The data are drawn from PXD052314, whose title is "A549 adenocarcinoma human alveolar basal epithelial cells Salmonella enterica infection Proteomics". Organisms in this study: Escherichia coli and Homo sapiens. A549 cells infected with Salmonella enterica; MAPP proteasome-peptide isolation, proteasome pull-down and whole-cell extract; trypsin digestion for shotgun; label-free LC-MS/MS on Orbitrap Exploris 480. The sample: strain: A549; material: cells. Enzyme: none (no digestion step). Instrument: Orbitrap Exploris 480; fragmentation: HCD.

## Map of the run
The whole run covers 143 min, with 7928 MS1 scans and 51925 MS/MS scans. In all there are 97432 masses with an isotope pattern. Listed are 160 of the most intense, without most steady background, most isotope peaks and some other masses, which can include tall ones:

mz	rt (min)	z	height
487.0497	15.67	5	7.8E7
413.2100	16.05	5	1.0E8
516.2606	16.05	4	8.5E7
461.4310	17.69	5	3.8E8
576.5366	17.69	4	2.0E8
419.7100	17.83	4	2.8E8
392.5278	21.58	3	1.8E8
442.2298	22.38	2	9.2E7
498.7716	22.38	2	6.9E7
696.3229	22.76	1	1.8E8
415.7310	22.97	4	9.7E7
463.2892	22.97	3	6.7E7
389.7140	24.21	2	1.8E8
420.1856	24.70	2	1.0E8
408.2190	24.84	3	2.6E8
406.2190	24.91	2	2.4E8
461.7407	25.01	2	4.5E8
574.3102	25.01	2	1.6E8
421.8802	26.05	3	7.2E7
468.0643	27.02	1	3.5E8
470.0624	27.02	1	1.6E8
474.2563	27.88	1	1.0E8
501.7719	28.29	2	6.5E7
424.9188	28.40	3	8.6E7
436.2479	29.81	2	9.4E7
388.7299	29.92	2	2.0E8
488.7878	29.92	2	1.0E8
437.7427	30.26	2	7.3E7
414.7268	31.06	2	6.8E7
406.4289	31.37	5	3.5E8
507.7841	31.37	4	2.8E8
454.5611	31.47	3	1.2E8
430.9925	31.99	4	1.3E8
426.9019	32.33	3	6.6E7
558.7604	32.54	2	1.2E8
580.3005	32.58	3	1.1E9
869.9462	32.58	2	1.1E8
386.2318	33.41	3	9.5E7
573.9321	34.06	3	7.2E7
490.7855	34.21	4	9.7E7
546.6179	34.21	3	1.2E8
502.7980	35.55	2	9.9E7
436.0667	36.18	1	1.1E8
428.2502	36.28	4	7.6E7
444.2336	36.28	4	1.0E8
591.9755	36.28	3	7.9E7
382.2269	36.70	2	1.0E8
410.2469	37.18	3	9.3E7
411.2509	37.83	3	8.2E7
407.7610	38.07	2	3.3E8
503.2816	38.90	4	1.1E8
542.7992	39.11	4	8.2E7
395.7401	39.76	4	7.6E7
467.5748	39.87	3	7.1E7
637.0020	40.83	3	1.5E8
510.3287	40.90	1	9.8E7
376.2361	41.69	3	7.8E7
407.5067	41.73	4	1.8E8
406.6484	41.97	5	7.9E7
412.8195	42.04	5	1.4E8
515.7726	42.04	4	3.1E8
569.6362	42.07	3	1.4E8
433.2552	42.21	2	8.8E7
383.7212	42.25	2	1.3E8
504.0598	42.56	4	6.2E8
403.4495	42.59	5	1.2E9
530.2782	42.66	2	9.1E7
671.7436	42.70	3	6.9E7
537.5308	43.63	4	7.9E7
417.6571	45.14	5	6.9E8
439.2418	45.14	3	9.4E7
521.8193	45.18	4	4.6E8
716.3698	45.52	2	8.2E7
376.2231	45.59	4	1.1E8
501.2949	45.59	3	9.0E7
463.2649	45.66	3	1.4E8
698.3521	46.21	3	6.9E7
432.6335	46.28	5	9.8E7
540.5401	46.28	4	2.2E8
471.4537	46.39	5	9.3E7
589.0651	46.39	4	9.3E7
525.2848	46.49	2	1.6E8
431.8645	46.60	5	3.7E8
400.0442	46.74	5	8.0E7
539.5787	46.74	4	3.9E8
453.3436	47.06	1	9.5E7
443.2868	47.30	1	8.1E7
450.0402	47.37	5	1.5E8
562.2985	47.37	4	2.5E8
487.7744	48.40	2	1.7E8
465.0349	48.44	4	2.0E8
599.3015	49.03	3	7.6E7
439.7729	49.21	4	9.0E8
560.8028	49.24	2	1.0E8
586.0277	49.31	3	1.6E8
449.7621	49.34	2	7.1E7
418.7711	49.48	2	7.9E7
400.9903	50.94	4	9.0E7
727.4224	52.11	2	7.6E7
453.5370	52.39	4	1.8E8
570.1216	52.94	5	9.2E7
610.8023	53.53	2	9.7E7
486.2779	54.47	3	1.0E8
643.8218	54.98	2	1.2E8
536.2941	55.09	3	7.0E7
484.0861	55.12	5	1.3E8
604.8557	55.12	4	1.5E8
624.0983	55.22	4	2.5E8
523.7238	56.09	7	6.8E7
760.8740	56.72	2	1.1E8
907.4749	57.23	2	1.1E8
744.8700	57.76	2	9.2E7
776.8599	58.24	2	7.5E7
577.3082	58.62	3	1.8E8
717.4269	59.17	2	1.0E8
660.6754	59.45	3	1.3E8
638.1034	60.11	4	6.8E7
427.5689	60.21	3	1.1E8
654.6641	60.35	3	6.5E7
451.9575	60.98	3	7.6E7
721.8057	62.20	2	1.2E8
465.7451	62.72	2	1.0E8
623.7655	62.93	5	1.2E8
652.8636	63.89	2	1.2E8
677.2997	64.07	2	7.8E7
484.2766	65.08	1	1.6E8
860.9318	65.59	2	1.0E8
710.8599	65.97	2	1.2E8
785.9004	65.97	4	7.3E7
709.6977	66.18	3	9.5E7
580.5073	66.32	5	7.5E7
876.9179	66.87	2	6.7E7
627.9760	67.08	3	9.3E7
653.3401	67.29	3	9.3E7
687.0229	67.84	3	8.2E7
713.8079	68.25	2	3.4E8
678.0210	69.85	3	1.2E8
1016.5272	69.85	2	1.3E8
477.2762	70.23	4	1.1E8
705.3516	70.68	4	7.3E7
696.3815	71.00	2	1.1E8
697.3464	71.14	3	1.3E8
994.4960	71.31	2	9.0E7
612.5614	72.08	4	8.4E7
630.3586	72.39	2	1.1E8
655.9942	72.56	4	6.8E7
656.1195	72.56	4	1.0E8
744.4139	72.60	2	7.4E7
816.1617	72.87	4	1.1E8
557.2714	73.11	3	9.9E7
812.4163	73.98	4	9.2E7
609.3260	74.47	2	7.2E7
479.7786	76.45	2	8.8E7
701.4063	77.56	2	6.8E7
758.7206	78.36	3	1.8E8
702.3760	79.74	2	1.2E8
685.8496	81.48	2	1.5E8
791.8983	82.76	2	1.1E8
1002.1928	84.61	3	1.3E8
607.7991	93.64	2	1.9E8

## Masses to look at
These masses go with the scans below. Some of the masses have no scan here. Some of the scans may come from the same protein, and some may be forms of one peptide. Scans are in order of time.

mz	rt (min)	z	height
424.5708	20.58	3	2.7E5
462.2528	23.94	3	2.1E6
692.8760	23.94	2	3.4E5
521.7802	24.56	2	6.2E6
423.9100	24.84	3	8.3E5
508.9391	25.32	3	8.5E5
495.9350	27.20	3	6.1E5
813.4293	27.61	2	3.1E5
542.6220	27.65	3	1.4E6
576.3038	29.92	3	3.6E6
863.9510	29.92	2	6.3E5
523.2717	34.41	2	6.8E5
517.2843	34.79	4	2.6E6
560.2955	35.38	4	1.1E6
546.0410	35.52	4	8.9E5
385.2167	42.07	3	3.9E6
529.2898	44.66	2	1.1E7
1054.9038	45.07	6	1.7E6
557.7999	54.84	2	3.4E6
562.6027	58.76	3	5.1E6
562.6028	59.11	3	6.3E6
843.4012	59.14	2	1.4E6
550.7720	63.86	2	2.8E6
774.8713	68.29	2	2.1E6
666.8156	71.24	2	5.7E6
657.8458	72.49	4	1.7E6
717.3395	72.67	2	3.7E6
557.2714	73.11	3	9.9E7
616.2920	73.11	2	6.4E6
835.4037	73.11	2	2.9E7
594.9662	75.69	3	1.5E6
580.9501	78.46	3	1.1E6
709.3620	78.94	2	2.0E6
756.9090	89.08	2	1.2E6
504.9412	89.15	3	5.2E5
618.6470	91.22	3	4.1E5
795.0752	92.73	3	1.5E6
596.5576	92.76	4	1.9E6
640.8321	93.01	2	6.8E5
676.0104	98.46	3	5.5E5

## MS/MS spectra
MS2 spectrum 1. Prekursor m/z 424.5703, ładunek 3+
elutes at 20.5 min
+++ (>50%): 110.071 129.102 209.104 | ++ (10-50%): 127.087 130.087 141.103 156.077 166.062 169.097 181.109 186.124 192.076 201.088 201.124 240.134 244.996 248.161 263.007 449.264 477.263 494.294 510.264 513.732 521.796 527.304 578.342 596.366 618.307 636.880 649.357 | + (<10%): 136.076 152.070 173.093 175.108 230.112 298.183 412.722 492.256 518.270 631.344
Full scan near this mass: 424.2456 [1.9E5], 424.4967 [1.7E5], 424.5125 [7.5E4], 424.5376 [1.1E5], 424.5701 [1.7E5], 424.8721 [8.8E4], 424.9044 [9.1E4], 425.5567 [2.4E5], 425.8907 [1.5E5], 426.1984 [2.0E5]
Suggested sequence: TTVHAITATQKT
Chance of being right: 0.90
Peak assignments: imm. H 110.071 | a2 175.108 | y2 248.161 | y4 477.263 | b5-18 492.256 | b5 510.264 | y6-18 631.344 | y6 649.357

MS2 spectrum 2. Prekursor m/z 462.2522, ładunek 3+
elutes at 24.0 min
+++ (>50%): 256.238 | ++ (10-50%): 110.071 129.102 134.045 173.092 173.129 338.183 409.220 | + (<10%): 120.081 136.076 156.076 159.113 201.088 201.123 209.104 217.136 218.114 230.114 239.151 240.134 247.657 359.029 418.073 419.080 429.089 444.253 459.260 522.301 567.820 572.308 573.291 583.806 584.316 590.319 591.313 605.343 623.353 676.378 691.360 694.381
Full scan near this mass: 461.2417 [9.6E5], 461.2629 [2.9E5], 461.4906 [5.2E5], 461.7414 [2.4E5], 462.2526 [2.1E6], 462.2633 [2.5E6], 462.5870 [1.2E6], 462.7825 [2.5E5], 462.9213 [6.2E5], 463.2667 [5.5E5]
Suggested sequence: TVHAITATQKTVD
Chance of being right: 0.99
Peak assignments: imm. H 110.071 | y1 134.045 | a2 173.129 | b2 201.123 | b3 338.183 | b4 409.220 | b5 522.301 | b11-18^2+ 567.820 | y5-18 572.308 | y5-17 573.291 | y11-18^2+ 583.806 | y5 590.319 | b6-18 605.343 | b6 623.353 | b7-18 676.378 | y6 691.360 | b7 694.381

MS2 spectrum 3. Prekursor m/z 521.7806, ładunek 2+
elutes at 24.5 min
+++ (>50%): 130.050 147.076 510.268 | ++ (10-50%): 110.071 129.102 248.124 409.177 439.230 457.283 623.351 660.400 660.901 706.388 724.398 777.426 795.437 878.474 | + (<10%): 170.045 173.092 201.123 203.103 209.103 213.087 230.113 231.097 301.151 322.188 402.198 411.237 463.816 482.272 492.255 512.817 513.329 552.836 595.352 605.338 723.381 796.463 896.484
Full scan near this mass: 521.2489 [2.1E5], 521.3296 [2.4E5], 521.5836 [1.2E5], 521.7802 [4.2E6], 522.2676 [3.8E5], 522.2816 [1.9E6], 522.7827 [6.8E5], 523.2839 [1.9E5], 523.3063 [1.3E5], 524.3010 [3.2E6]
Suggested sequence: TTVHAITATQ
Chance of being right: 0.99
Peak assignments: imm. H 110.071 | y1-17 130.050 | y1 147.076 | TA internal 173.092 | TV internal 201.123 | b2 203.103 | HA internal 209.103 | y2-18 230.113 | y2-17 231.097 | y2 248.124 | y3-18 301.151 | HAI internal 322.188 | y4-18 402.198 | a4 411.237 | b4 439.230 | a5 482.272 | b5-18 492.255 | b5 510.268 | a6 595.352 | b6-18 605.338 | b6 623.351 | b7-18 706.388 | y7-18 723.381 | b7 724.398 | b8-18 777.426 | b8 795.437 | b9-18 878.474 | b9 896.484

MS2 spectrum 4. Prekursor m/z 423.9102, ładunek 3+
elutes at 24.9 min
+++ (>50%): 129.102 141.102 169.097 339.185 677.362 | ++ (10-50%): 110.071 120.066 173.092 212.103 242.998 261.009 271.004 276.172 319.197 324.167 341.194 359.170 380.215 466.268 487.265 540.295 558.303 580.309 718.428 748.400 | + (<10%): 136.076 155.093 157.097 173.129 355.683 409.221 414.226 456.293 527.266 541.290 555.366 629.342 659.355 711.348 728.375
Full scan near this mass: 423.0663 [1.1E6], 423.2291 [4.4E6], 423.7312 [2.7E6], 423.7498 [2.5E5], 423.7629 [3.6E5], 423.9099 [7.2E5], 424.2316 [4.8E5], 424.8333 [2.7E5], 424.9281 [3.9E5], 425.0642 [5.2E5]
Suggested sequence: TVHAITATQKTV
Chance of being right: 0.30
Peak assignments: imm. H 110.071 | a2 173.129 | b4 409.221
Likely also present: PAPNFKAT, charge 2, m/z 423.23; its peaks: y1 120.066 | b2 169.097 | y3 319.197 | y4 466.268 | y5 580.309 | y6 677.362 | y7 748.400

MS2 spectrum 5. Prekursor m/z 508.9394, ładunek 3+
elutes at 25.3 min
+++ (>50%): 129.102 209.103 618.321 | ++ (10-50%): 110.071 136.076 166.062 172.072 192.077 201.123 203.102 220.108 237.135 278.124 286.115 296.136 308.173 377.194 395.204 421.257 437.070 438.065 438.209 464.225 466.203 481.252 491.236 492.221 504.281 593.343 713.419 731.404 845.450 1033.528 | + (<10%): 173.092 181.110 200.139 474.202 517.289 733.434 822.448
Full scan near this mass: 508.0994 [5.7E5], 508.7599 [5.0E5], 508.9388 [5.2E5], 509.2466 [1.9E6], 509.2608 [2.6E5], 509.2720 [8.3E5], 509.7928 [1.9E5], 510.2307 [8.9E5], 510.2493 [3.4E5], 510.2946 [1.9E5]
Suggested sequence: VHAITATQKTVDGPS
Chance of being right: 0.90
Peak assignments: imm. H 110.071 | y2 203.102 | b2 237.135 | b3 308.173 | b4 421.257 | b10-18^2+ 517.289 | b6 593.343 | b8 822.448

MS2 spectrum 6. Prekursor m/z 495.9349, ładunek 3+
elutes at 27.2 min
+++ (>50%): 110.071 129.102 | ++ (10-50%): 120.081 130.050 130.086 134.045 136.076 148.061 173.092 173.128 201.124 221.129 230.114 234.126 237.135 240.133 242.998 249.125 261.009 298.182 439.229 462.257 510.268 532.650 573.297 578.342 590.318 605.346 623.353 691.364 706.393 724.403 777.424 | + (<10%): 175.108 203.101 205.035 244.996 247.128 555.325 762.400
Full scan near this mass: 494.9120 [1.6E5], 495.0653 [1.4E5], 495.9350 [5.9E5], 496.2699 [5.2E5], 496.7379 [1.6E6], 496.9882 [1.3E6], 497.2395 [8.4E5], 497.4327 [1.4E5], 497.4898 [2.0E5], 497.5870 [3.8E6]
Against scan 2, this peptide measures about 101.05 Da heavier. Recurring here: scan 2's y1, y5 and y6. Moved by the same mass: scan 2's b3 to 439.229 (b4 here), b4 to 510.268 (b5 here), b5 to 623.353 (b6 here), b6 to 724.403 (b7 here).
Suggested sequence: TTVHAITATQKTVD
Chance of being right: 0.99
Peak assignments: imm. H 110.071 | y1 134.045 | TA internal 173.092 | TV-28 internal 173.128 | a2 175.108 | TV internal 201.124 | b2 203.101 | TQ internal 230.114 | VH internal 237.135 | b4 439.229 | y4 462.257 | b5 510.268 | y5 590.318 | b6-18 605.346 | b6 623.353 | y6 691.364 | b7-18 706.393 | b7 724.403 | y7 762.400 | b8-18 777.424

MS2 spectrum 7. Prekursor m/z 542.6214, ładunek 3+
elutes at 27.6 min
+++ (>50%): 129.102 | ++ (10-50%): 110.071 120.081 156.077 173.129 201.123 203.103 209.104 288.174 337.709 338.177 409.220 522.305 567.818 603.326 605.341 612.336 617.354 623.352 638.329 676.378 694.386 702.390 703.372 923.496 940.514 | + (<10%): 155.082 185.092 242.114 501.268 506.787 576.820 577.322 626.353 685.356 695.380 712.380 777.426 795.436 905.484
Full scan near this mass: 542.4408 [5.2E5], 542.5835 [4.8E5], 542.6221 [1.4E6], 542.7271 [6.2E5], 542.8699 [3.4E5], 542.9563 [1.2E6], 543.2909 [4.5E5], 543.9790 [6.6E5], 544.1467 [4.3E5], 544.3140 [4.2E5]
Relative to scan 5, the neutral mass is about 101.05 Da heavier. Recurring here: that scan's y2. Moved by the same mass: scan 5's b2 to 338.177 (b3 here), b3 to 409.220 (b4 here), b4 to 522.305 (b5 here), b6 to 694.386 (b7 here), b8 to 923.496 (b9 here).
Suggested sequence: TVHAITATQKTVDGPS
Chance of being right: 0.99
Peak assignments: imm. H 110.071 | GP internal 155.082 | a2 173.129 | y2-18 185.092 | b2 201.123 | y2 203.103 | HA internal 209.104 | y3-18 242.114 | b3 338.177 | b4 409.220 | b5 522.305 | b11-18^2+ 567.818 | b11^2+ 576.820 | b11^2+ isotope 577.322 | b6-18 605.341 | b12-18^2+ 617.354 | b6 623.352 | b12^2+ 626.353 | b7-18 676.378 | y7-18 685.356 | b7 694.386 | y7 703.372 | b14^2+ 712.380 | b8-18 777.426 | b8 795.436 | b9-18 905.484 | b9 923.496

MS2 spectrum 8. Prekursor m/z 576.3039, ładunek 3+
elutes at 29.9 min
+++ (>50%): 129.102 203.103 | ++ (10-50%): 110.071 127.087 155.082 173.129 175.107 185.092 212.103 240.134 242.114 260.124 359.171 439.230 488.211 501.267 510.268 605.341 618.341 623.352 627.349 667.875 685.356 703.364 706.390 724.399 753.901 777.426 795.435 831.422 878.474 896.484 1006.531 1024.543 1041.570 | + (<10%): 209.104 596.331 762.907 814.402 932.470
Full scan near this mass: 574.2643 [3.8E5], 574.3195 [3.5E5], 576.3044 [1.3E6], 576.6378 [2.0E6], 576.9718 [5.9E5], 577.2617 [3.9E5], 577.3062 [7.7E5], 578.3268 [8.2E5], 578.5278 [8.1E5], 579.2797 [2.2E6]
Compared with scan 7, this peptide measures about 101.05 Da heavier. The peaks in common include that scan's y7. Moved by the same mass: scan 7's b3 to 439.230 (b4 here), b4 to 510.268 (b5 here), b5 to 623.352 (b6 here), b6 to 724.399 (b7 here), b7 to 795.435 (b8 here).
Suggested sequence: TTVHAITATQKTVDGPS
Chance of being right: 0.99
Peak assignments: imm. H 110.071 | GP-28 internal 127.087 | GP internal 155.082 | a2 175.107 | b2-18 185.092 | b2 203.103 | HA internal 209.104 | y3-18 242.114 | y3 260.124 | b4 439.230 | b5 510.268 | b6-18 605.341 | b12-18^2+ 618.341 | b6 623.352 | b12^2+ 627.349 | b13-18^2+ 667.875 | y7-18 685.356 | y7 703.364 | b7-18 706.390 | b7 724.399 | b15-18^2+ 753.901 | b15^2+ 762.907 | b8-18 777.426 | b8 795.435 | y8-17 814.402 | y8 831.422 | b9-18 878.474 | b9 896.484 | y9 932.470 | b10-18 1006.531 | b10 1024.543

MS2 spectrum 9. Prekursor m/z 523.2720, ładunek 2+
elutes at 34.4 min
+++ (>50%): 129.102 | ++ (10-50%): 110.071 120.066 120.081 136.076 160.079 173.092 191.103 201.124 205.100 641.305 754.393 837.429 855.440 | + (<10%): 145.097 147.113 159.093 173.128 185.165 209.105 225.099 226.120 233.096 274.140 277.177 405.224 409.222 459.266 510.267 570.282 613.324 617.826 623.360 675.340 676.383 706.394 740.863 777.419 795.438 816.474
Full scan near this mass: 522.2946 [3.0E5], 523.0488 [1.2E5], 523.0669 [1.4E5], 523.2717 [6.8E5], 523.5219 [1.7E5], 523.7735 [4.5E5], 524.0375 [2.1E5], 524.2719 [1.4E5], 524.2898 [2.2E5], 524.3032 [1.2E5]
Suggested sequence: MTTVHAITAT
Chance of being right: 0.99
Peak assignments: imm. H 110.071 | y1 120.066 | y2-18 173.092 | TV-28 internal 173.128 | y2 191.103 | TV internal 201.124 | a2 205.100 | HA internal 209.105 | b2 233.096 | y3-18 274.140 | TVHA internal 409.222 | y6 613.324 | b6 641.305 | b7 754.393 | y8-18 795.438 | b8-18 837.429 | b8 855.440

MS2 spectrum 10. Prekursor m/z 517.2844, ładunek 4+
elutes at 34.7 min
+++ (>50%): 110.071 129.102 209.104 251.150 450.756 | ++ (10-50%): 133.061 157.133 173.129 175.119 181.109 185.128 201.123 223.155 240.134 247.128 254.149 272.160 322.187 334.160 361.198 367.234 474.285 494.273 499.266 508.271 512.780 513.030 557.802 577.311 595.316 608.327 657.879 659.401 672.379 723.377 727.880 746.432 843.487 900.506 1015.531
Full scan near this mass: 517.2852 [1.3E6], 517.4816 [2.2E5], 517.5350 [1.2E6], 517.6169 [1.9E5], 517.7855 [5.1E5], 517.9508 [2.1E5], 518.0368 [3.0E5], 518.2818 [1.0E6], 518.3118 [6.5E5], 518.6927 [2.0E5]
Suggested sequence: HAITATQKTVDGPSGKLWR
Chance of being right: 0.99
Peak assignments: imm. H 110.071 | AI-28 internal 157.133 | TV-28 internal 173.129 | y1 175.119 | a2 181.109 | AI internal 185.128 | TV internal 201.123 | b2 209.104 | b3 322.187 | y2 361.198 | y8^2+ 450.756 | y3 474.285 | b5 494.273 | y9-18^2+ 499.266 | y9^2+ 508.271 | prec-18^4+ 512.780 | prec-17^4+ 513.030 | y10^2+ 557.802 | b6-18 577.311 | b6 595.316 | y11^2+ 608.327 | y5 659.401 | y12^2+ 672.379 | b7 723.377 | y6 746.432 | y7 843.487 | y8 900.506 | y9 1015.531

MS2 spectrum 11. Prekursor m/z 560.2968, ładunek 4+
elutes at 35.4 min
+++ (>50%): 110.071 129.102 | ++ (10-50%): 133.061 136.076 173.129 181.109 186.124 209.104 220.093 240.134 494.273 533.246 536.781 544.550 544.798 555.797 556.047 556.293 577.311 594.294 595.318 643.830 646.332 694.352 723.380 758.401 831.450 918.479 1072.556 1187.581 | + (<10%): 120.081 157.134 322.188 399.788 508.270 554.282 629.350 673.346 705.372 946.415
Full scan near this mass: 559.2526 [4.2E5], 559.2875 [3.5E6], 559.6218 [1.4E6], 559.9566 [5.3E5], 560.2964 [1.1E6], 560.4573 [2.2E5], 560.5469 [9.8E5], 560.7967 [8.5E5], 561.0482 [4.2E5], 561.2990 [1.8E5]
Against scan 10, the neutral mass is about 172.05 Da heavier. Shared peaks include scan 10's b2, b3, b5, b6 and b7. Shifted by that mass: scan 10's y2 to 533.246 (y4 here), y3 to 646.332 (y5 here), y5 to 831.450 (y7 here), y6 to 918.479 (y8 here), y8 to 1072.556 (y10 here).
Suggested sequence: HAITATQKTVDGPSGKLWRDG
Chance of being right: 0.99
Peak assignments: imm. H 110.071 | a2 181.109 | GK internal 186.124 | b2 209.104 | b3 322.188 | b5 494.273 | y9^2+ 508.270 | y4 533.246 | y10^2+ 536.781 | prec-18^4+ 555.797 | prec-18^4+ isotope 556.047 | prec-18^4+ 2nd isotope 556.293 | b6-18 577.311 | y11^2+ 594.294 | b6 595.318 | y12^2+ 643.830 | y5 646.332 | y13^2+ 694.352 | b7-18 705.372 | b7 723.380 | y14^2+ 758.401 | y7 831.450 | y8 918.479 | y10 1072.556 | y11 1187.581

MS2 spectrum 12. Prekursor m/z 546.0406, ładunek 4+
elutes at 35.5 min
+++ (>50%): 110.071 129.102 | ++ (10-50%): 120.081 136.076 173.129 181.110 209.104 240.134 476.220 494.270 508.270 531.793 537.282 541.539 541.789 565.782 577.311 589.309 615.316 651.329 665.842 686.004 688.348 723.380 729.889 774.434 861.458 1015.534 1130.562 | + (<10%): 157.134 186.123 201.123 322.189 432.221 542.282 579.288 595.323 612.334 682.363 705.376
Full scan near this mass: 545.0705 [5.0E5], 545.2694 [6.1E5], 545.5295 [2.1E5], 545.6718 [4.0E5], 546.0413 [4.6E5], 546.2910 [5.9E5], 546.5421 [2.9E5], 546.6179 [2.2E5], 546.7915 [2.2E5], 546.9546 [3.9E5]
Compared with scan 11, this peptide measures about 57.02 Da lighter. The peaks in common include that scan's b2, b3, b5, b6 and b7. Moved by the same mass, divided by the ion's charge: that scan's y5 to 589.309 (y4 here), y7 to 774.434 (y6 here), y8 to 861.458 (y7 here), y10 to 1015.534 (y9 here), y10^2+ to 508.270 (y9^2+ here).
Suggested sequence: HAITATQKTVDGPSGKLWRD
Chance of being right: 0.99
Peak assignments: imm. H 110.071 | TV-28 internal 173.129 | a2 181.110 | GK internal 186.123 | TV internal 201.123 | b2 209.104 | b3 322.189 | b5 494.270 | y9^2+ 508.270 | prec-18^4+ 541.539 | prec-17^4+ 541.789 | y10^2+ 565.782 | b6-18 577.311 | y4 589.309 | b6 595.323 | y11^2+ 615.316 | y12^2+ 665.842 | b7-18 705.376 | b7 723.380 | y13^2+ 729.889 | y6 774.434 | y7 861.458 | y9 1015.534 | y10 1130.562

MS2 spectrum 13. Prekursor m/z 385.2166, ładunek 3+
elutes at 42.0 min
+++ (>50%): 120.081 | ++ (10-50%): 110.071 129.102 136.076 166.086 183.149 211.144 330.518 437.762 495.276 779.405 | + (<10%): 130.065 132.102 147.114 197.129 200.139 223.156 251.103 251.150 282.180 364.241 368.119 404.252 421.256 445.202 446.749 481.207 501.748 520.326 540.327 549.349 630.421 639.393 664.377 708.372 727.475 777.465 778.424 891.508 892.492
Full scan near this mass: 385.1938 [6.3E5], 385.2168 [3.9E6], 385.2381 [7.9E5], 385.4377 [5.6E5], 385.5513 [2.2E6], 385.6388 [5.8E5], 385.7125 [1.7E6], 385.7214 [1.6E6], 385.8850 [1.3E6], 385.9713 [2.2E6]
Suggested sequence: PLAKVIHDNF
Chance of being right: 0.90
Peak assignments: imm. H 110.071 | imm. F 120.081 | y1 166.086 | a2 183.149 | b4-17^2+ 197.129 | AK internal 200.139 | b2 211.144 | IH-28 internal 223.156 | IH internal 251.150 | b3 282.180 | b8^2+ 437.762

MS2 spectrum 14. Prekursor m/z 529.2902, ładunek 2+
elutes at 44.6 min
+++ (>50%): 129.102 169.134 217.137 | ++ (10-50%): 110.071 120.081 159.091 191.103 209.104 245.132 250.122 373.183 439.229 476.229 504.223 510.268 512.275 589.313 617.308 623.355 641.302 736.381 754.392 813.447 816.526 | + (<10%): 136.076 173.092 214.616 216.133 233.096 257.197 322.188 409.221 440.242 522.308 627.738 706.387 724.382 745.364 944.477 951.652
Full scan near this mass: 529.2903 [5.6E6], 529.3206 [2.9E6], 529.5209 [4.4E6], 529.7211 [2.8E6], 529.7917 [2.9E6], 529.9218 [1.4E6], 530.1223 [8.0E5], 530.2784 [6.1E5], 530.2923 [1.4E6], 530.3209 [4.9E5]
Suggested sequence: LMTTVHAITA
Chance of being right: 0.99
Peak assignments: imm. H 110.071 | y2-18 173.092 | y2 191.103 | a2 217.137 | b2 245.132 | HAI internal 322.188 | TVHA internal 409.221 | TTVH internal 439.229 | b7-18 736.381 | b7 754.392 | y8 813.447

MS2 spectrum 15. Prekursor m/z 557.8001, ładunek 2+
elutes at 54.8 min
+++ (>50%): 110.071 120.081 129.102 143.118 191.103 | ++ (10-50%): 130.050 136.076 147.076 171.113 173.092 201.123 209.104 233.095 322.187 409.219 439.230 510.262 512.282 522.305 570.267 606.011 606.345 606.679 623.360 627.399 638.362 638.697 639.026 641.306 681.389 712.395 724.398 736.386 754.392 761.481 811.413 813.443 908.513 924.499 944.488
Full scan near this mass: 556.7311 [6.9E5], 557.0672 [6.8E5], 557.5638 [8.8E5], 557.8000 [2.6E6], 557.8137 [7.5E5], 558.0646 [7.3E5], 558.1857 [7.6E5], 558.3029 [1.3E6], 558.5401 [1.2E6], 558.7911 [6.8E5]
Against scan 14, the neutral mass is about 57.02 Da heavier. Recurring here: that scan's y2 and y8. Moved by the same mass: that scan's b7 to 811.413 (b8 here).
Suggested sequence: GLMTTVHAITA
Chance of being right: 0.99
Peak assignments: imm. H 110.071 | a2 143.118 | b2 171.113 | y2-18 173.092 | y2 191.103 | HAI internal 322.187 | TVHA internal 409.219 | TTVH internal 439.230 | y5 512.282 | y7 712.395 | b8 811.413 | y8 813.443 | b9 924.499 | y9 944.488

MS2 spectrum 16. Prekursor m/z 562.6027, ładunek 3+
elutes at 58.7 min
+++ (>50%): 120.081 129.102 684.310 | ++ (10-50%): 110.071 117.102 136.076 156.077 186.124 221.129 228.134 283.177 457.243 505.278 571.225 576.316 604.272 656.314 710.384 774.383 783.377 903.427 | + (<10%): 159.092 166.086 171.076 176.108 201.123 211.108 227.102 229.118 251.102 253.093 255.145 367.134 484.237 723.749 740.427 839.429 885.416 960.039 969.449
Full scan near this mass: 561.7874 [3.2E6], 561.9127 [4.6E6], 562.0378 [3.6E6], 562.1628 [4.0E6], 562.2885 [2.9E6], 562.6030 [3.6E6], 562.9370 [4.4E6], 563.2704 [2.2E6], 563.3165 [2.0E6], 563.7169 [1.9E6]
Suggested sequence: HDNFGIVEGLM(ox)TTVH
Chance of being right: 0.99
Peak assignments: imm. H 110.071 | imm. F 120.081 | y1 156.077 | TV internal 201.123 | VE-18 internal 211.108 | VE internal 229.118 | b2 253.093 | y2 255.145 | b3 367.134 | y4 457.243 | b5 571.225 | y5 604.272 | a6 656.314 | b6 684.310 | y7-64 710.384 | y7 774.383 | b7 783.377 | y8-64 839.429 | y8-18 885.416 | y8 903.427 | b9 969.449

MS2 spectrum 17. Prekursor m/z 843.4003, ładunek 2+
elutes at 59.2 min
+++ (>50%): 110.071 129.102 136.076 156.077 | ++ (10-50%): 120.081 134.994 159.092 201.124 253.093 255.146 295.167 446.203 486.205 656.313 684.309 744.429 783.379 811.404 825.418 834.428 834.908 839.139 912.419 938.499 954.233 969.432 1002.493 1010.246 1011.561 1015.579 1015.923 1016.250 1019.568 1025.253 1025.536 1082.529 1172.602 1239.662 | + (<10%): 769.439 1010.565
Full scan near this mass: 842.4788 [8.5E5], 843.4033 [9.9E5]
Same neutral mass as scan 16, at another charge and at about the same time. Shared peaks include that scan's b2, b6, b7, y1 and y2.
Suggested sequence: HDNFGIVEGLM(ox)TTVH
Chance of being right: 0.99
Peak assignments: imm. H 110.071 | imm. F 120.081 | y1 156.077 | TV internal 201.124 | b2 253.093 | y2 255.146 | a6 656.313 | b6 684.309 | b7 783.379 | prec-64^2+ 811.404 | b8 912.419 | y9-64 938.499 | y9 1002.493 | b10 1082.529 | y11 1172.602

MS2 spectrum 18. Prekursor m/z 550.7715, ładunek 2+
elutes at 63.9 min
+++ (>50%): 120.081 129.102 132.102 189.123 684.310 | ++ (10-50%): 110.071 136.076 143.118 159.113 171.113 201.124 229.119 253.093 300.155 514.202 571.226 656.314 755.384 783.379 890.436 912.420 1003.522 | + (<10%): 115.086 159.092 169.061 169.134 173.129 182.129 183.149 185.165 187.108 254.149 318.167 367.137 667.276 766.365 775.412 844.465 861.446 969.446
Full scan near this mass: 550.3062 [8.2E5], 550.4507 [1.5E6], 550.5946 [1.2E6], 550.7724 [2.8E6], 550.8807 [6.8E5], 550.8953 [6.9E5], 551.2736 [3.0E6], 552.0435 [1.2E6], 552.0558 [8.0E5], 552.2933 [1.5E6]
Compared with scan 17, this peptide measures about 585.26 Da lighter. The peaks in common include that scan's b2, b6, b7 and b8.
Suggested sequence: HDNFGIVEGL
Chance of being right: 0.99
Peak assignments: imm. H 110.071 | imm. F 120.081 | y1 132.102 | y2-18 171.113 | y2 189.123 | VE-28 internal 201.124 | VE internal 229.119 | b2 253.093 | y3-18 300.155 | y3 318.167 | b3 367.137 | b4 514.202 | b5 571.226 | a6 656.314 | b6 684.310 | a7 755.384 | b7 783.379 | b8 912.420 | b9 969.446

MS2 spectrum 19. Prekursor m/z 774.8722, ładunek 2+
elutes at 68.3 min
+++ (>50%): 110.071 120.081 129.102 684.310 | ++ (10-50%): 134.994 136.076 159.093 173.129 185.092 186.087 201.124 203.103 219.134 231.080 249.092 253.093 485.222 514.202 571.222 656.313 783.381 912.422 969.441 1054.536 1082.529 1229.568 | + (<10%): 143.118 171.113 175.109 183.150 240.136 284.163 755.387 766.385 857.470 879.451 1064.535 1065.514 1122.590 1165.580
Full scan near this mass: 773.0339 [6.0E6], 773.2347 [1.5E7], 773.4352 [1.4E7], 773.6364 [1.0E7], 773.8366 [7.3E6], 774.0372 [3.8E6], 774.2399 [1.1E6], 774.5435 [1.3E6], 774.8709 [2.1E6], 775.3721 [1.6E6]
Against scan 17, the neutral mass is about 137.06 Da lighter. Shared peaks include that scan's b2, b6, b7, b8 and b10.
Suggested sequence: HDNFGIVEGLM(ox)TTV
Chance of being right: 0.99
Peak assignments: imm. H 110.071 | imm. F 120.081 | GI-28 internal 143.118 | GI internal 171.113 | TT-28 internal 175.109 | TT-18 internal 185.092 | y2-18 201.124 | TT internal 203.103 | y2 219.134 | M(ox)T-18 internal 231.080 | M(ox)T internal 249.092 | b2 253.093 | b9^2+ 485.222 | b4 514.202 | b5 571.222 | a6 656.313 | b6 684.310 | a7 755.387 | b7 783.381 | b8 912.422 | b9 969.441 | a10 1054.536 | b10-17 1065.514 | b10 1082.529 | b11 1229.568

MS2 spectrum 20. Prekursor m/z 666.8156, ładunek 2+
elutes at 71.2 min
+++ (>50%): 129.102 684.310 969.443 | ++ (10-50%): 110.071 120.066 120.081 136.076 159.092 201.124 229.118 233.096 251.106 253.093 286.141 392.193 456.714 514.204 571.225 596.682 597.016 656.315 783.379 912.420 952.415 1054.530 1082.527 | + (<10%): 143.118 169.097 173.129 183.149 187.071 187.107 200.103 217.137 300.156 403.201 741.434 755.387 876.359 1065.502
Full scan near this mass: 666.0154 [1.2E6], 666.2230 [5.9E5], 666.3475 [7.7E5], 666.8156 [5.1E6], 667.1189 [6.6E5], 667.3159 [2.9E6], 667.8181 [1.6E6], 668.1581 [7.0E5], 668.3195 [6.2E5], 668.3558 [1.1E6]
Compared with scan 18, this peptide measures about 232.09 Da heavier. Recurring here: scan 18's b2, b4, b5, b6, b7, b8 and b9.
Suggested sequence: HDNFGIVEGLMT
Chance of being right: 0.99
Peak assignments: imm. H 110.071 | y1 120.066 | imm. F 120.081 | EG internal 187.071 | VE-28 internal 201.124 | VE internal 229.118 | y2-18 233.096 | y2 251.106 | b2 253.093 | VEG internal 286.141 | EGL internal 300.156 | b7^2+ 392.193 | y4-18 403.201 | b8^2+ 456.714 | b4 514.204 | b5 571.225 | a6 656.315 | b6 684.310 | a7 755.387 | b7 783.379 | b8 912.420 | b9-17 952.415 | b9 969.443 | a10 1054.530 | b10-17 1065.502 | b10 1082.527

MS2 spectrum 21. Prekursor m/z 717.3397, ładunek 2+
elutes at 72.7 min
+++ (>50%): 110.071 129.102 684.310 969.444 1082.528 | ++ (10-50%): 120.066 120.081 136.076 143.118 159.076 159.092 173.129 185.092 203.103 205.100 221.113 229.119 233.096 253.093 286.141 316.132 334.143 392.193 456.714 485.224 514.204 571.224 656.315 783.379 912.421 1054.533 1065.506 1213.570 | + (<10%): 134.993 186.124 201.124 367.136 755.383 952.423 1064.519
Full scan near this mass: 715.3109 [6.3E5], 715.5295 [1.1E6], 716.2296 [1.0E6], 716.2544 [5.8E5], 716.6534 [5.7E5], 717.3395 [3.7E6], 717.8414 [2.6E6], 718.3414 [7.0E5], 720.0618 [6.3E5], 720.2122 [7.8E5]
Relative to scan 20, the neutral mass is about 101.05 Da heavier. Shared peaks include scan 20's b6, b7, b7^2+, b8, b8^2+, b9, b10 and y1.
Suggested sequence: HDNFGIVEGLMTT
Chance of being right: 0.99
Peak assignments: imm. H 110.071 | y1 120.066 | imm. F 120.081 | VE-28 internal 201.124 | y2-18 203.103 | MT-28 internal 205.100 | y2 221.113 | VE internal 229.119 | MT internal 233.096 | b2 253.093 | VEG internal 286.141 | y3-18 334.143 | b3 367.136 | b7^2+ 392.193 | b8^2+ 456.714 | b9^2+ 485.224 | b4 514.204 | b5 571.224 | a6 656.315 | b6 684.310 | a7 755.383 | b7 783.379 | b8 912.421 | b9-17 952.423 | b9 969.444 | a10 1054.533 | b10-18 1064.519 | b10-17 1065.506 | b10 1082.528 | b11 1213.570

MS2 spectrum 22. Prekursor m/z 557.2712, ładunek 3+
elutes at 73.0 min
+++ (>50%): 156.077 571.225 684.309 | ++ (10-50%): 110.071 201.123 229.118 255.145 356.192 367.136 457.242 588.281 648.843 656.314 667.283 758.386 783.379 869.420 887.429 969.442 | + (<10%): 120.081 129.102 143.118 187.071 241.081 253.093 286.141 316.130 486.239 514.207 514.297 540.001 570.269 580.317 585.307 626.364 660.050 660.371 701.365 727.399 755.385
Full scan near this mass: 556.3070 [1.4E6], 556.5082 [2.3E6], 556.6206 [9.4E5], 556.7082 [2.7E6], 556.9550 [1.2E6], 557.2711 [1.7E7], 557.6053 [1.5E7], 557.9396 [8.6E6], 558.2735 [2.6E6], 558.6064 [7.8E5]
Against scan 17, this peptide measures about 15.99 Da lighter. Shared peaks include scan 17's b2, b6, b7, y1 and y2.
Suggested sequence: HDNFGIVEGLMTTVH
Chance of being right: 0.99
Peak assignments: imm. H 110.071 | imm. F 120.081 | y1 156.077 | EG internal 187.071 | TV internal 201.123 | VE internal 229.118 | b2 253.093 | y2 255.145 | VEG internal 286.141 | y3 356.192 | b3 367.136 | y4 457.242 | b4 514.207 | y5-18 570.269 | b5 571.225 | y5 588.281 | a6 656.314 | b6-17 667.283 | b6 684.309 | y6 701.365 | a7 755.385 | y7 758.386 | b7 783.379 | y8-18 869.420 | y8 887.429 | b9 969.442

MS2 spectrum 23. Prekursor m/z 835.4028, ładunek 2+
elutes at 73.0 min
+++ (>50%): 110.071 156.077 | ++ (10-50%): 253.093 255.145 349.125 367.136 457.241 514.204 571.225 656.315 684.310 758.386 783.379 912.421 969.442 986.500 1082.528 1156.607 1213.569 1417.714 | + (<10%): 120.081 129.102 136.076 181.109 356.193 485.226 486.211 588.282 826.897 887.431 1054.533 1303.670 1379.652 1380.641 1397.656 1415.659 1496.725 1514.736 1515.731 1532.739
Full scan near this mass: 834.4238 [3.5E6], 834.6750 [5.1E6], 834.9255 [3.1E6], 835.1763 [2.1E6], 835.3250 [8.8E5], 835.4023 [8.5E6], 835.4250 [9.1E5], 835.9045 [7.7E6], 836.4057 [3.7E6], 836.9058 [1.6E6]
Same neutral mass as scan 22, at another charge and at about the same time. Shared peaks include scan 22's b9, y1, y2, y3, y4, y5, y7 and y8.
Suggested sequence: HDNFGIVEGLMTTVH
Chance of being right: 0.99
Peak assignments: imm. H 110.071 | imm. F 120.081 | y1 156.077 | b2 253.093 | y2 255.145 | b3-18 349.125 | y3 356.193 | b3 367.136 | y4 457.241 | b9^2+ 485.226 | a4 486.211 | b4 514.204 | b5 571.225 | y5 588.282 | a6 656.315 | b6 684.310 | y7 758.386 | b7 783.379 | prec-17^2+ 826.897 | y8 887.431 | b8 912.421 | b9 969.442 | y9 986.500 | a10 1054.533 | b10 1082.528 | y11 1156.607 | b11 1213.569 | y12 1303.670 | b13-18 1397.656 | b13 1415.659 | y13 1417.714 | b14-18 1496.725 | b14 1514.736 | b14 isotope 1515.731 | y14 1532.739

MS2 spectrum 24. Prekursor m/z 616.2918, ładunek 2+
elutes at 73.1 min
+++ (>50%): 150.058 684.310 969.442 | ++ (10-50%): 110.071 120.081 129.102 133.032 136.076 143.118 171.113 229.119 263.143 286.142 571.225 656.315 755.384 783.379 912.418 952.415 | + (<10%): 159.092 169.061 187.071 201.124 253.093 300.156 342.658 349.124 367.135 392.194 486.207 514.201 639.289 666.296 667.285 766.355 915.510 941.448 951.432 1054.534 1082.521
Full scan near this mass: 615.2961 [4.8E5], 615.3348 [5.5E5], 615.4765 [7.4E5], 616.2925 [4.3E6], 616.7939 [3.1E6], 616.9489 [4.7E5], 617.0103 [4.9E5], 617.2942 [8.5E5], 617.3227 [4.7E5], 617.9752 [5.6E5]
Compared with scan 20, the neutral mass is about 101.05 Da lighter. Shared peaks include scan 20's b4, b5, b6, b7, b7^2+, b8, b9 and b10. Moved by the same mass: scan 20's y2 to 150.058 (y1 here).
Suggested sequence: HDNFGIVEGLM
Chance of being right: 0.99
Peak assignments: imm. H 110.071 | imm. F 120.081 | GI-28 internal 143.118 | y1 150.058 | EG-18 internal 169.061 | GI internal 171.113 | EG internal 187.071 | VE-28 internal 201.124 | VE internal 229.119 | b2 253.093 | y2 263.143 | VEG internal 286.142 | EGL internal 300.156 | b6^2+ 342.658 | b3-18 349.124 | b3 367.135 | b7^2+ 392.194 | a4 486.207 | b4 514.201 | b5 571.225 | a6 656.315 | b6-18 666.296 | b6-17 667.285 | b6 684.310 | a7 755.384 | b7-17 766.355 | b7 783.379 | b8 912.418 | a9 941.448 | b9-18 951.432 | b9-17 952.415 | b9 969.442 | a10 1054.534 | b10 1082.521

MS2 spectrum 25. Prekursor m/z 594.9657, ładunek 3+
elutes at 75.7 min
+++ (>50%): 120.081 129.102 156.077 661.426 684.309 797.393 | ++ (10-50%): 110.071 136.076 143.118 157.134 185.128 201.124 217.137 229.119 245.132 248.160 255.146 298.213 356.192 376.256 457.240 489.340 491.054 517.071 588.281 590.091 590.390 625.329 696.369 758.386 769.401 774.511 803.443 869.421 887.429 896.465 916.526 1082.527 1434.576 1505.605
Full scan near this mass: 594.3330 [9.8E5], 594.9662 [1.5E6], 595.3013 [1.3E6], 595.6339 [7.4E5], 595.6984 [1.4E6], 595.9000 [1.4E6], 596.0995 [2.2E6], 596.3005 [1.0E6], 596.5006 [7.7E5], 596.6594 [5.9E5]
Relative to scan 22, the neutral mass is about 113.08 Da heavier. The peaks in common include scan 22's y1, y2, y3, y4, y5, y7 and y8. Moved by the same mass: that scan's b5 to 684.309 (b6 here), b6 to 797.393 (b7 here), b7 to 896.465 (b8 here), b9 to 1082.527 (b10 here).
Suggested sequence: IHDNFGIVEGLMTTVH
Chance of being right: 0.99
Peak assignments: imm. H 110.071 | imm. F 120.081 | y1 156.077 | TV internal 201.124 | LM-28 internal 217.137 | VE internal 229.119 | LM internal 245.132 | y2 255.146 | y3 356.192 | y4 457.240 | y5 588.281 | b6 684.309 | y7 758.386 | a7 769.401 | b7 797.393 | y8-18 869.421 | y8 887.429 | b8 896.465 | b10 1082.527

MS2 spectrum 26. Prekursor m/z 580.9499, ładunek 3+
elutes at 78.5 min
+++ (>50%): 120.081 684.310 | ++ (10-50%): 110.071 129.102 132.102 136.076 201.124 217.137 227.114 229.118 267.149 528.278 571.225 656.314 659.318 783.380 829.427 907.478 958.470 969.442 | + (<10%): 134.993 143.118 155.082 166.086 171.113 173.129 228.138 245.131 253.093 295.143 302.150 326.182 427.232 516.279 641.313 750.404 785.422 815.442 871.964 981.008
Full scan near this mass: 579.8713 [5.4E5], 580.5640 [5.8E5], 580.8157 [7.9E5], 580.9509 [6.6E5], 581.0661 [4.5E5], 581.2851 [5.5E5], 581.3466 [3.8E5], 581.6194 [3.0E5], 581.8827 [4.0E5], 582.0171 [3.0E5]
Relative to scan 22, this peptide measures about 71.04 Da heavier. The peaks in common include scan 22's b2, b5, b6, b7 and b9. Shifted by that mass: scan 22's y1 to 227.114 (y2 here), y2 to 326.182 (y3 here), y3 to 427.232 (y4 here), y4 to 528.278 (y5 here), y5 to 659.318 (y6 here).
Suggested sequence: HDNFGIVEGLMTTVHA
Chance of being right: 0.99
Peak assignments: imm. H 110.071 | imm. F 120.081 | GI-28 internal 143.118 | GI internal 171.113 | TV-28 internal 173.129 | TV internal 201.124 | LM-28 internal 217.137 | y2 227.114 | VE internal 229.118 | LM internal 245.131 | b2 253.093 | y3 326.182 | y4 427.232 | y5 528.278 | b5 571.225 | y6-18 641.313 | a6 656.314 | y6 659.318 | b6 684.310 | b7 783.380 | y8 829.427 | y9 958.470 | b9 969.442

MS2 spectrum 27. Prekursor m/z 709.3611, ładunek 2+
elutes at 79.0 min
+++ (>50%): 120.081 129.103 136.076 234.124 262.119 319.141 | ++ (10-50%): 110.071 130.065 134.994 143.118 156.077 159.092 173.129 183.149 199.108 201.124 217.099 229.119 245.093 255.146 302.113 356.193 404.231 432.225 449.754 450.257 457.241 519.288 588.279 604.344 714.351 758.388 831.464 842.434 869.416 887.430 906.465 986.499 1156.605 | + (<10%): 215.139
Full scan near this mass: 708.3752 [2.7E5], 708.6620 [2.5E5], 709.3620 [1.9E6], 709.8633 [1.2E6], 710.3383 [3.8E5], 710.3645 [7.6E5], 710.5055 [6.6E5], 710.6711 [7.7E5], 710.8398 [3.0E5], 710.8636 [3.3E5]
Against scan 23, this peptide measures about 252.08 Da lighter. The peaks in common include that scan's y2, y3, y4, y5, y7, y8, y9 and y11. Moved by the same mass: scan 23's b4 to 262.119 (b2 here), b5 to 319.141 (b3 here), b6 to 432.225 (b4 here).
Suggested sequence: NFGIVEGLMTTVH
Chance of being right: 0.99
Peak assignments: imm. H 110.071 | imm. F 120.081 | y1 156.077 | TV-28 internal 173.129 | TV internal 201.124 | VE internal 229.119 | a2 234.124 | b2-17 245.093 | y2 255.146 | b2 262.119 | b3-17 302.113 | b3 319.141 | y3 356.193 | a4 404.231 | b4 432.225 | y4 457.241 | y5 588.279 | y7 758.388 | y8-18 869.416 | y8 887.430 | y9 986.499 | y11 1156.605

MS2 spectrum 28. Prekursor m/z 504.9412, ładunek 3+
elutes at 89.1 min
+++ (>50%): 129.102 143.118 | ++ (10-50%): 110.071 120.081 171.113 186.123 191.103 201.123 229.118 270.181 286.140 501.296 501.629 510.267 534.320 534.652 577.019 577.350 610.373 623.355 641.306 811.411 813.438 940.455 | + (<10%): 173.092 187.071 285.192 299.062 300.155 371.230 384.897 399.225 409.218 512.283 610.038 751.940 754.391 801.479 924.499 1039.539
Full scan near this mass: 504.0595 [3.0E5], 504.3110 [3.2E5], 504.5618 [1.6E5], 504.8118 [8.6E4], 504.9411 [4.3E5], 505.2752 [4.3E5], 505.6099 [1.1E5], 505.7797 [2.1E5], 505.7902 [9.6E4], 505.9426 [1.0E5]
Relative to scan 15, this peptide measures about 398.22 Da heavier. Shared peaks include scan 15's b2, y2 and y5.
Suggested sequence: GIVEGLMTTVHAITA
Chance of being right: 0.90
Peak assignments: imm. H 110.071 | a2 143.118 | b2 171.113 | y2-18 173.092 | y2 191.103 | b3 270.181 | VEG internal 286.140 | EGL internal 300.155 | a4 371.230 | b4 399.225 | TVHA internal 409.218 | y5 512.283

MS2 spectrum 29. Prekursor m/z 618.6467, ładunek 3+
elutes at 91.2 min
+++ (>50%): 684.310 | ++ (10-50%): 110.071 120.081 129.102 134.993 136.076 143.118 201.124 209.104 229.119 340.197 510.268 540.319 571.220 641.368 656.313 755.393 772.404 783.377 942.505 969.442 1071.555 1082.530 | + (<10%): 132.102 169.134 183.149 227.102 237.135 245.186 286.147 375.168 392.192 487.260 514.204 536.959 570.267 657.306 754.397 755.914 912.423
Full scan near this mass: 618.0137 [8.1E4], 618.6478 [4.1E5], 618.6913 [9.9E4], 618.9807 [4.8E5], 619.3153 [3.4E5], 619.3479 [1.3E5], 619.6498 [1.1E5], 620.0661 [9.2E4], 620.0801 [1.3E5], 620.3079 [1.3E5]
Against scan 26, this peptide measures about 113.09 Da heavier. The peaks in common include that scan's b5, b6, b7 and b9. Shifted by that mass: that scan's y2 to 340.197 (y3 here), y4 to 540.319 (y5 here), y5 to 641.368 (y6 here), y6 to 772.404 (y7 here), y8 to 942.505 (y9 here).
Suggested sequence: HDNFGIVEGLMTTVHAI
Chance of being right: 0.99
Peak assignments: imm. H 110.071 | imm. F 120.081 | y1 132.102 | TV internal 201.124 | HA internal 209.104 | VE internal 229.119 | VH internal 237.135 | y3 340.197 | b7^2+ 392.192 | b4 514.204 | y5 540.319 | b5 571.220 | y6 641.368 | a6 656.313 | b6 684.310 | y7-18 754.397 | y7 772.404 | b7 783.377 | b8 912.423 | y9 942.505 | b9 969.442 | y10 1071.555 | b10 1082.530

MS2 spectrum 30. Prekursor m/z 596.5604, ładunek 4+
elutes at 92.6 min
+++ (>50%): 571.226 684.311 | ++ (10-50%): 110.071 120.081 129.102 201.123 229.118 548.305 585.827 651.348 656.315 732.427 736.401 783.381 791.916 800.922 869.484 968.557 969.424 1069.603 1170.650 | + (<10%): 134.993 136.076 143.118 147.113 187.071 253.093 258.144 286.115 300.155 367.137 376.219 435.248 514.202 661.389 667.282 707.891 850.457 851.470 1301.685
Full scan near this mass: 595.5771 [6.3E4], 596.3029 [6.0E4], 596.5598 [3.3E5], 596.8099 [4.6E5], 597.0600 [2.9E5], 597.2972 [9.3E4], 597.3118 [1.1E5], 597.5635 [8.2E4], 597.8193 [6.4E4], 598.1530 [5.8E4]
Against scan 29, the neutral mass is about 529.29 Da heavier. The peaks in common include that scan's b4, b5, b6 and b7. Moved by the same mass: that scan's y1 to 661.389 (y6 here), y3 to 869.484 (y8 here), y5 to 1069.603 (y10 here), y6 to 1170.650 (y11 here), y7 to 1301.685 (y12 here).
Suggested sequence: HDNFGIVEGLMTTVHAITATQK
Chance of being right: 0.90
Peak assignments: imm. H 110.071 | imm. F 120.081 | y1-18 129.102 | y1 147.113 | EG internal 187.071 | TV internal 201.123 | VE internal 229.118 | b2 253.093 | y2-17 258.144 | b5^2+ 286.115 | EGL internal 300.155 | b3 367.137 | y3 376.219 | y8^2+ 435.248 | b4 514.202 | y5 548.305 | b5 571.226 | y11^2+ 585.827 | y12^2+ 651.348 | a6 656.315 | y6 661.389 | b6-17 667.282 | b6 684.311 | y13^2+ 707.891 | y7 732.427 | y14^2+ 736.401 | b7 783.381 | y15-18^2+ 791.916 | y15^2+ 800.922 | y16^2+ 850.457 | y8-18 851.470 | y8 869.484 | y9 968.557 | y10 1069.603 | y11 1170.650 | y12 1301.685

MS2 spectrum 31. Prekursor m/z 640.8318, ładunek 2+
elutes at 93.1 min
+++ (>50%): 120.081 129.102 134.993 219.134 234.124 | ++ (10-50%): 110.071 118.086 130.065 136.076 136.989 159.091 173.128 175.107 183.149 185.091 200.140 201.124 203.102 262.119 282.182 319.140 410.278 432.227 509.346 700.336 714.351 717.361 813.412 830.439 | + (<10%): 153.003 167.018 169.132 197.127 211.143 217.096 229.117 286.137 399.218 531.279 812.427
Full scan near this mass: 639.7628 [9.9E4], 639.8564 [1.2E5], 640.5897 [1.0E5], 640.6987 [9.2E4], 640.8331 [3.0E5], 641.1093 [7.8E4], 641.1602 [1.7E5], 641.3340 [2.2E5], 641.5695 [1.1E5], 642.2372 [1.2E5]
Relative to scan 27, the neutral mass is about 137.06 Da lighter. Shared peaks include that scan's b2, b3 and b4. Shifted by that mass: that scan's y2 to 118.086 (y1 here), y3 to 219.134 (y2 here).
Suggested sequence: NFGIVEGLMTTV
Chance of being right: 0.99
Peak assignments: y1 118.086 | imm. F 120.081 | TT-28 internal 175.107 | TT-18 internal 185.091 | y2-18 201.124 | TT internal 203.102 | y2 219.134 | VE internal 229.117 | a2 234.124 | b2 262.119 | b3 319.140 | b4 432.227 | b7-17 700.336 | b7 717.361 | b8-18 812.427 | b8-17 813.412 | b8 830.439

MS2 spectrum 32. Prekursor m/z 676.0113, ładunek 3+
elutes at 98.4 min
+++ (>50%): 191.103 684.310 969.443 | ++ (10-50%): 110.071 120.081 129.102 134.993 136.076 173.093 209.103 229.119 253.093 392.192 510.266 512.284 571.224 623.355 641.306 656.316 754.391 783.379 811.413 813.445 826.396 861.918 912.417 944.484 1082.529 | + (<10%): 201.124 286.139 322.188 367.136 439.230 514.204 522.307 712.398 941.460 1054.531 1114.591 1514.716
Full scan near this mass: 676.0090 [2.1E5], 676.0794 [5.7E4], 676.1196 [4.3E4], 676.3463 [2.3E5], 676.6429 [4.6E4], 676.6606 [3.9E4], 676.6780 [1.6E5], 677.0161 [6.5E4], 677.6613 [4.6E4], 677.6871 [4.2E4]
Relative to scan 29, this peptide measures about 172.09 Da heavier. Shared peaks include that scan's b4, b5, b6, b7, b7^2+, b8, b9 and b10. Shifted by that mass: scan 29's y3 to 512.284 (y5 here), y5 to 712.398 (y7 here), y6 to 813.445 (y8 here), y7 to 944.484 (y9 here), y9 to 1114.591 (y11 here).
Suggested sequence: HDNFGIVEGLMTTVHAITA
Chance of being right: 0.90
Peak assignments: imm. H 110.071 | imm. F 120.081 | y2-18 173.093 | y2 191.103 | TV internal 201.124 | HA internal 209.103 | VE internal 229.119 | b2 253.093 | VEG internal 286.139 | HAI internal 322.188 | b3 367.136 | b7^2+ 392.192 | TTVH internal 439.230 | y5 512.284 | b4 514.204 | b5 571.224 | a6 656.316 | b6 684.310 | y7 712.398 | b7 783.379 | y8 813.445 | b15^2+ 826.396 | b16^2+ 861.918 | b8 912.417 | y9 944.484 | b9 969.443 | a10 1054.531 | b10 1082.529 | y11 1114.591 | b14 1514.716

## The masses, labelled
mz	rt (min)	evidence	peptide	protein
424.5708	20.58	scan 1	TTVHAITATQKT	GAPDH
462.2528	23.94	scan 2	TVHAITATQKTVD	GAPDH
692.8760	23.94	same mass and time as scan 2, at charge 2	TVHAITATQKTVD	GAPDH
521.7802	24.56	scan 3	TTVHAITATQ	GAPDH
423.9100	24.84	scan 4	TVHAITATQKTV (only a guess)	GAPDH, if the peptide is right
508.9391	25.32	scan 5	VHAITATQKTVDGPS	GAPDH
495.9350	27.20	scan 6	TTVHAITATQKTVD	GAPDH
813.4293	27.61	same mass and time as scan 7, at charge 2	TVHAITATQKTVDGPS	GAPDH
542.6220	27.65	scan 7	TVHAITATQKTVDGPS	GAPDH
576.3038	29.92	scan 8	TTVHAITATQKTVDGPS	GAPDH
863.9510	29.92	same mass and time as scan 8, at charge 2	TTVHAITATQKTVDGPS	GAPDH
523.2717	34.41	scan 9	MTTVHAITAT	GAPDH
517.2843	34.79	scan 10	HAITATQKTVDGPSGKLWR	GAPDH
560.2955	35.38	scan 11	HAITATQKTVDGPSGKLWRDG	GAPDH
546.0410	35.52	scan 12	HAITATQKTVDGPSGKLWRD	GAPDH
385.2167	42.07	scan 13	PLAKVIHDNF	GAPDH
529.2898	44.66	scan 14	LMTTVHAITA	GAPDH
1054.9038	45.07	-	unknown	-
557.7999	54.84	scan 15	GLMTTVHAITA	GAPDH
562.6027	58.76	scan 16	HDNFGIVEGLM(ox)TTVH	GAPDH
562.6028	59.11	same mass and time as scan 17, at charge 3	HDNFGIVEGLM(ox)TTVH	GAPDH
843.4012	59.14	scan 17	HDNFGIVEGLM(ox)TTVH	GAPDH
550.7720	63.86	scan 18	HDNFGIVEGL	GAPDH
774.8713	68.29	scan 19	HDNFGIVEGLM(ox)TTV	GAPDH
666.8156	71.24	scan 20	HDNFGIVEGLMT	GAPDH
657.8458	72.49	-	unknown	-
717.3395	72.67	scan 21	HDNFGIVEGLMTT	GAPDH
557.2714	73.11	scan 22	HDNFGIVEGLMTTVH	GAPDH
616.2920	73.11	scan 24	HDNFGIVEGLM	GAPDH
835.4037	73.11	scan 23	HDNFGIVEGLMTTVH	GAPDH
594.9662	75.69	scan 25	IHDNFGIVEGLMTTVH	GAPDH
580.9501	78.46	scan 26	HDNFGIVEGLMTTVHA	GAPDH
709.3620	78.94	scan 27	NFGIVEGLMTTVH	GAPDH
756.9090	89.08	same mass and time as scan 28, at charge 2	GIVEGLMTTVHAITA	GAPDH
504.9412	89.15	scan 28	GIVEGLMTTVHAITA	GAPDH
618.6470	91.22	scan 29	HDNFGIVEGLMTTVHAI	GAPDH
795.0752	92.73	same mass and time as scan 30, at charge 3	HDNFGIVEGLMTTVHAITATQK	GAPDH
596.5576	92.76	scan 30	HDNFGIVEGLMTTVHAITATQK	GAPDH
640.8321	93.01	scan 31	NFGIVEGLMTTV	GAPDH
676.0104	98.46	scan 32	HDNFGIVEGLMTTVHAITA	GAPDH

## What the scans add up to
- Scans 1, 2, 3, 5, 6, 7, 8, 9, 10, 11, 12, 13, 14, 15, 16, 17, 18, 19, 20, 21, 22, 23, 24, 25, 26, 27, 28, 29, 30, 31 and 32: 28 peptides of Glyceraldehyde-3-phosphate dehydrogenase (GAPDH, P04406). These scans cover residues 159-199 of its 335 residues. Scan 4 may belong here too.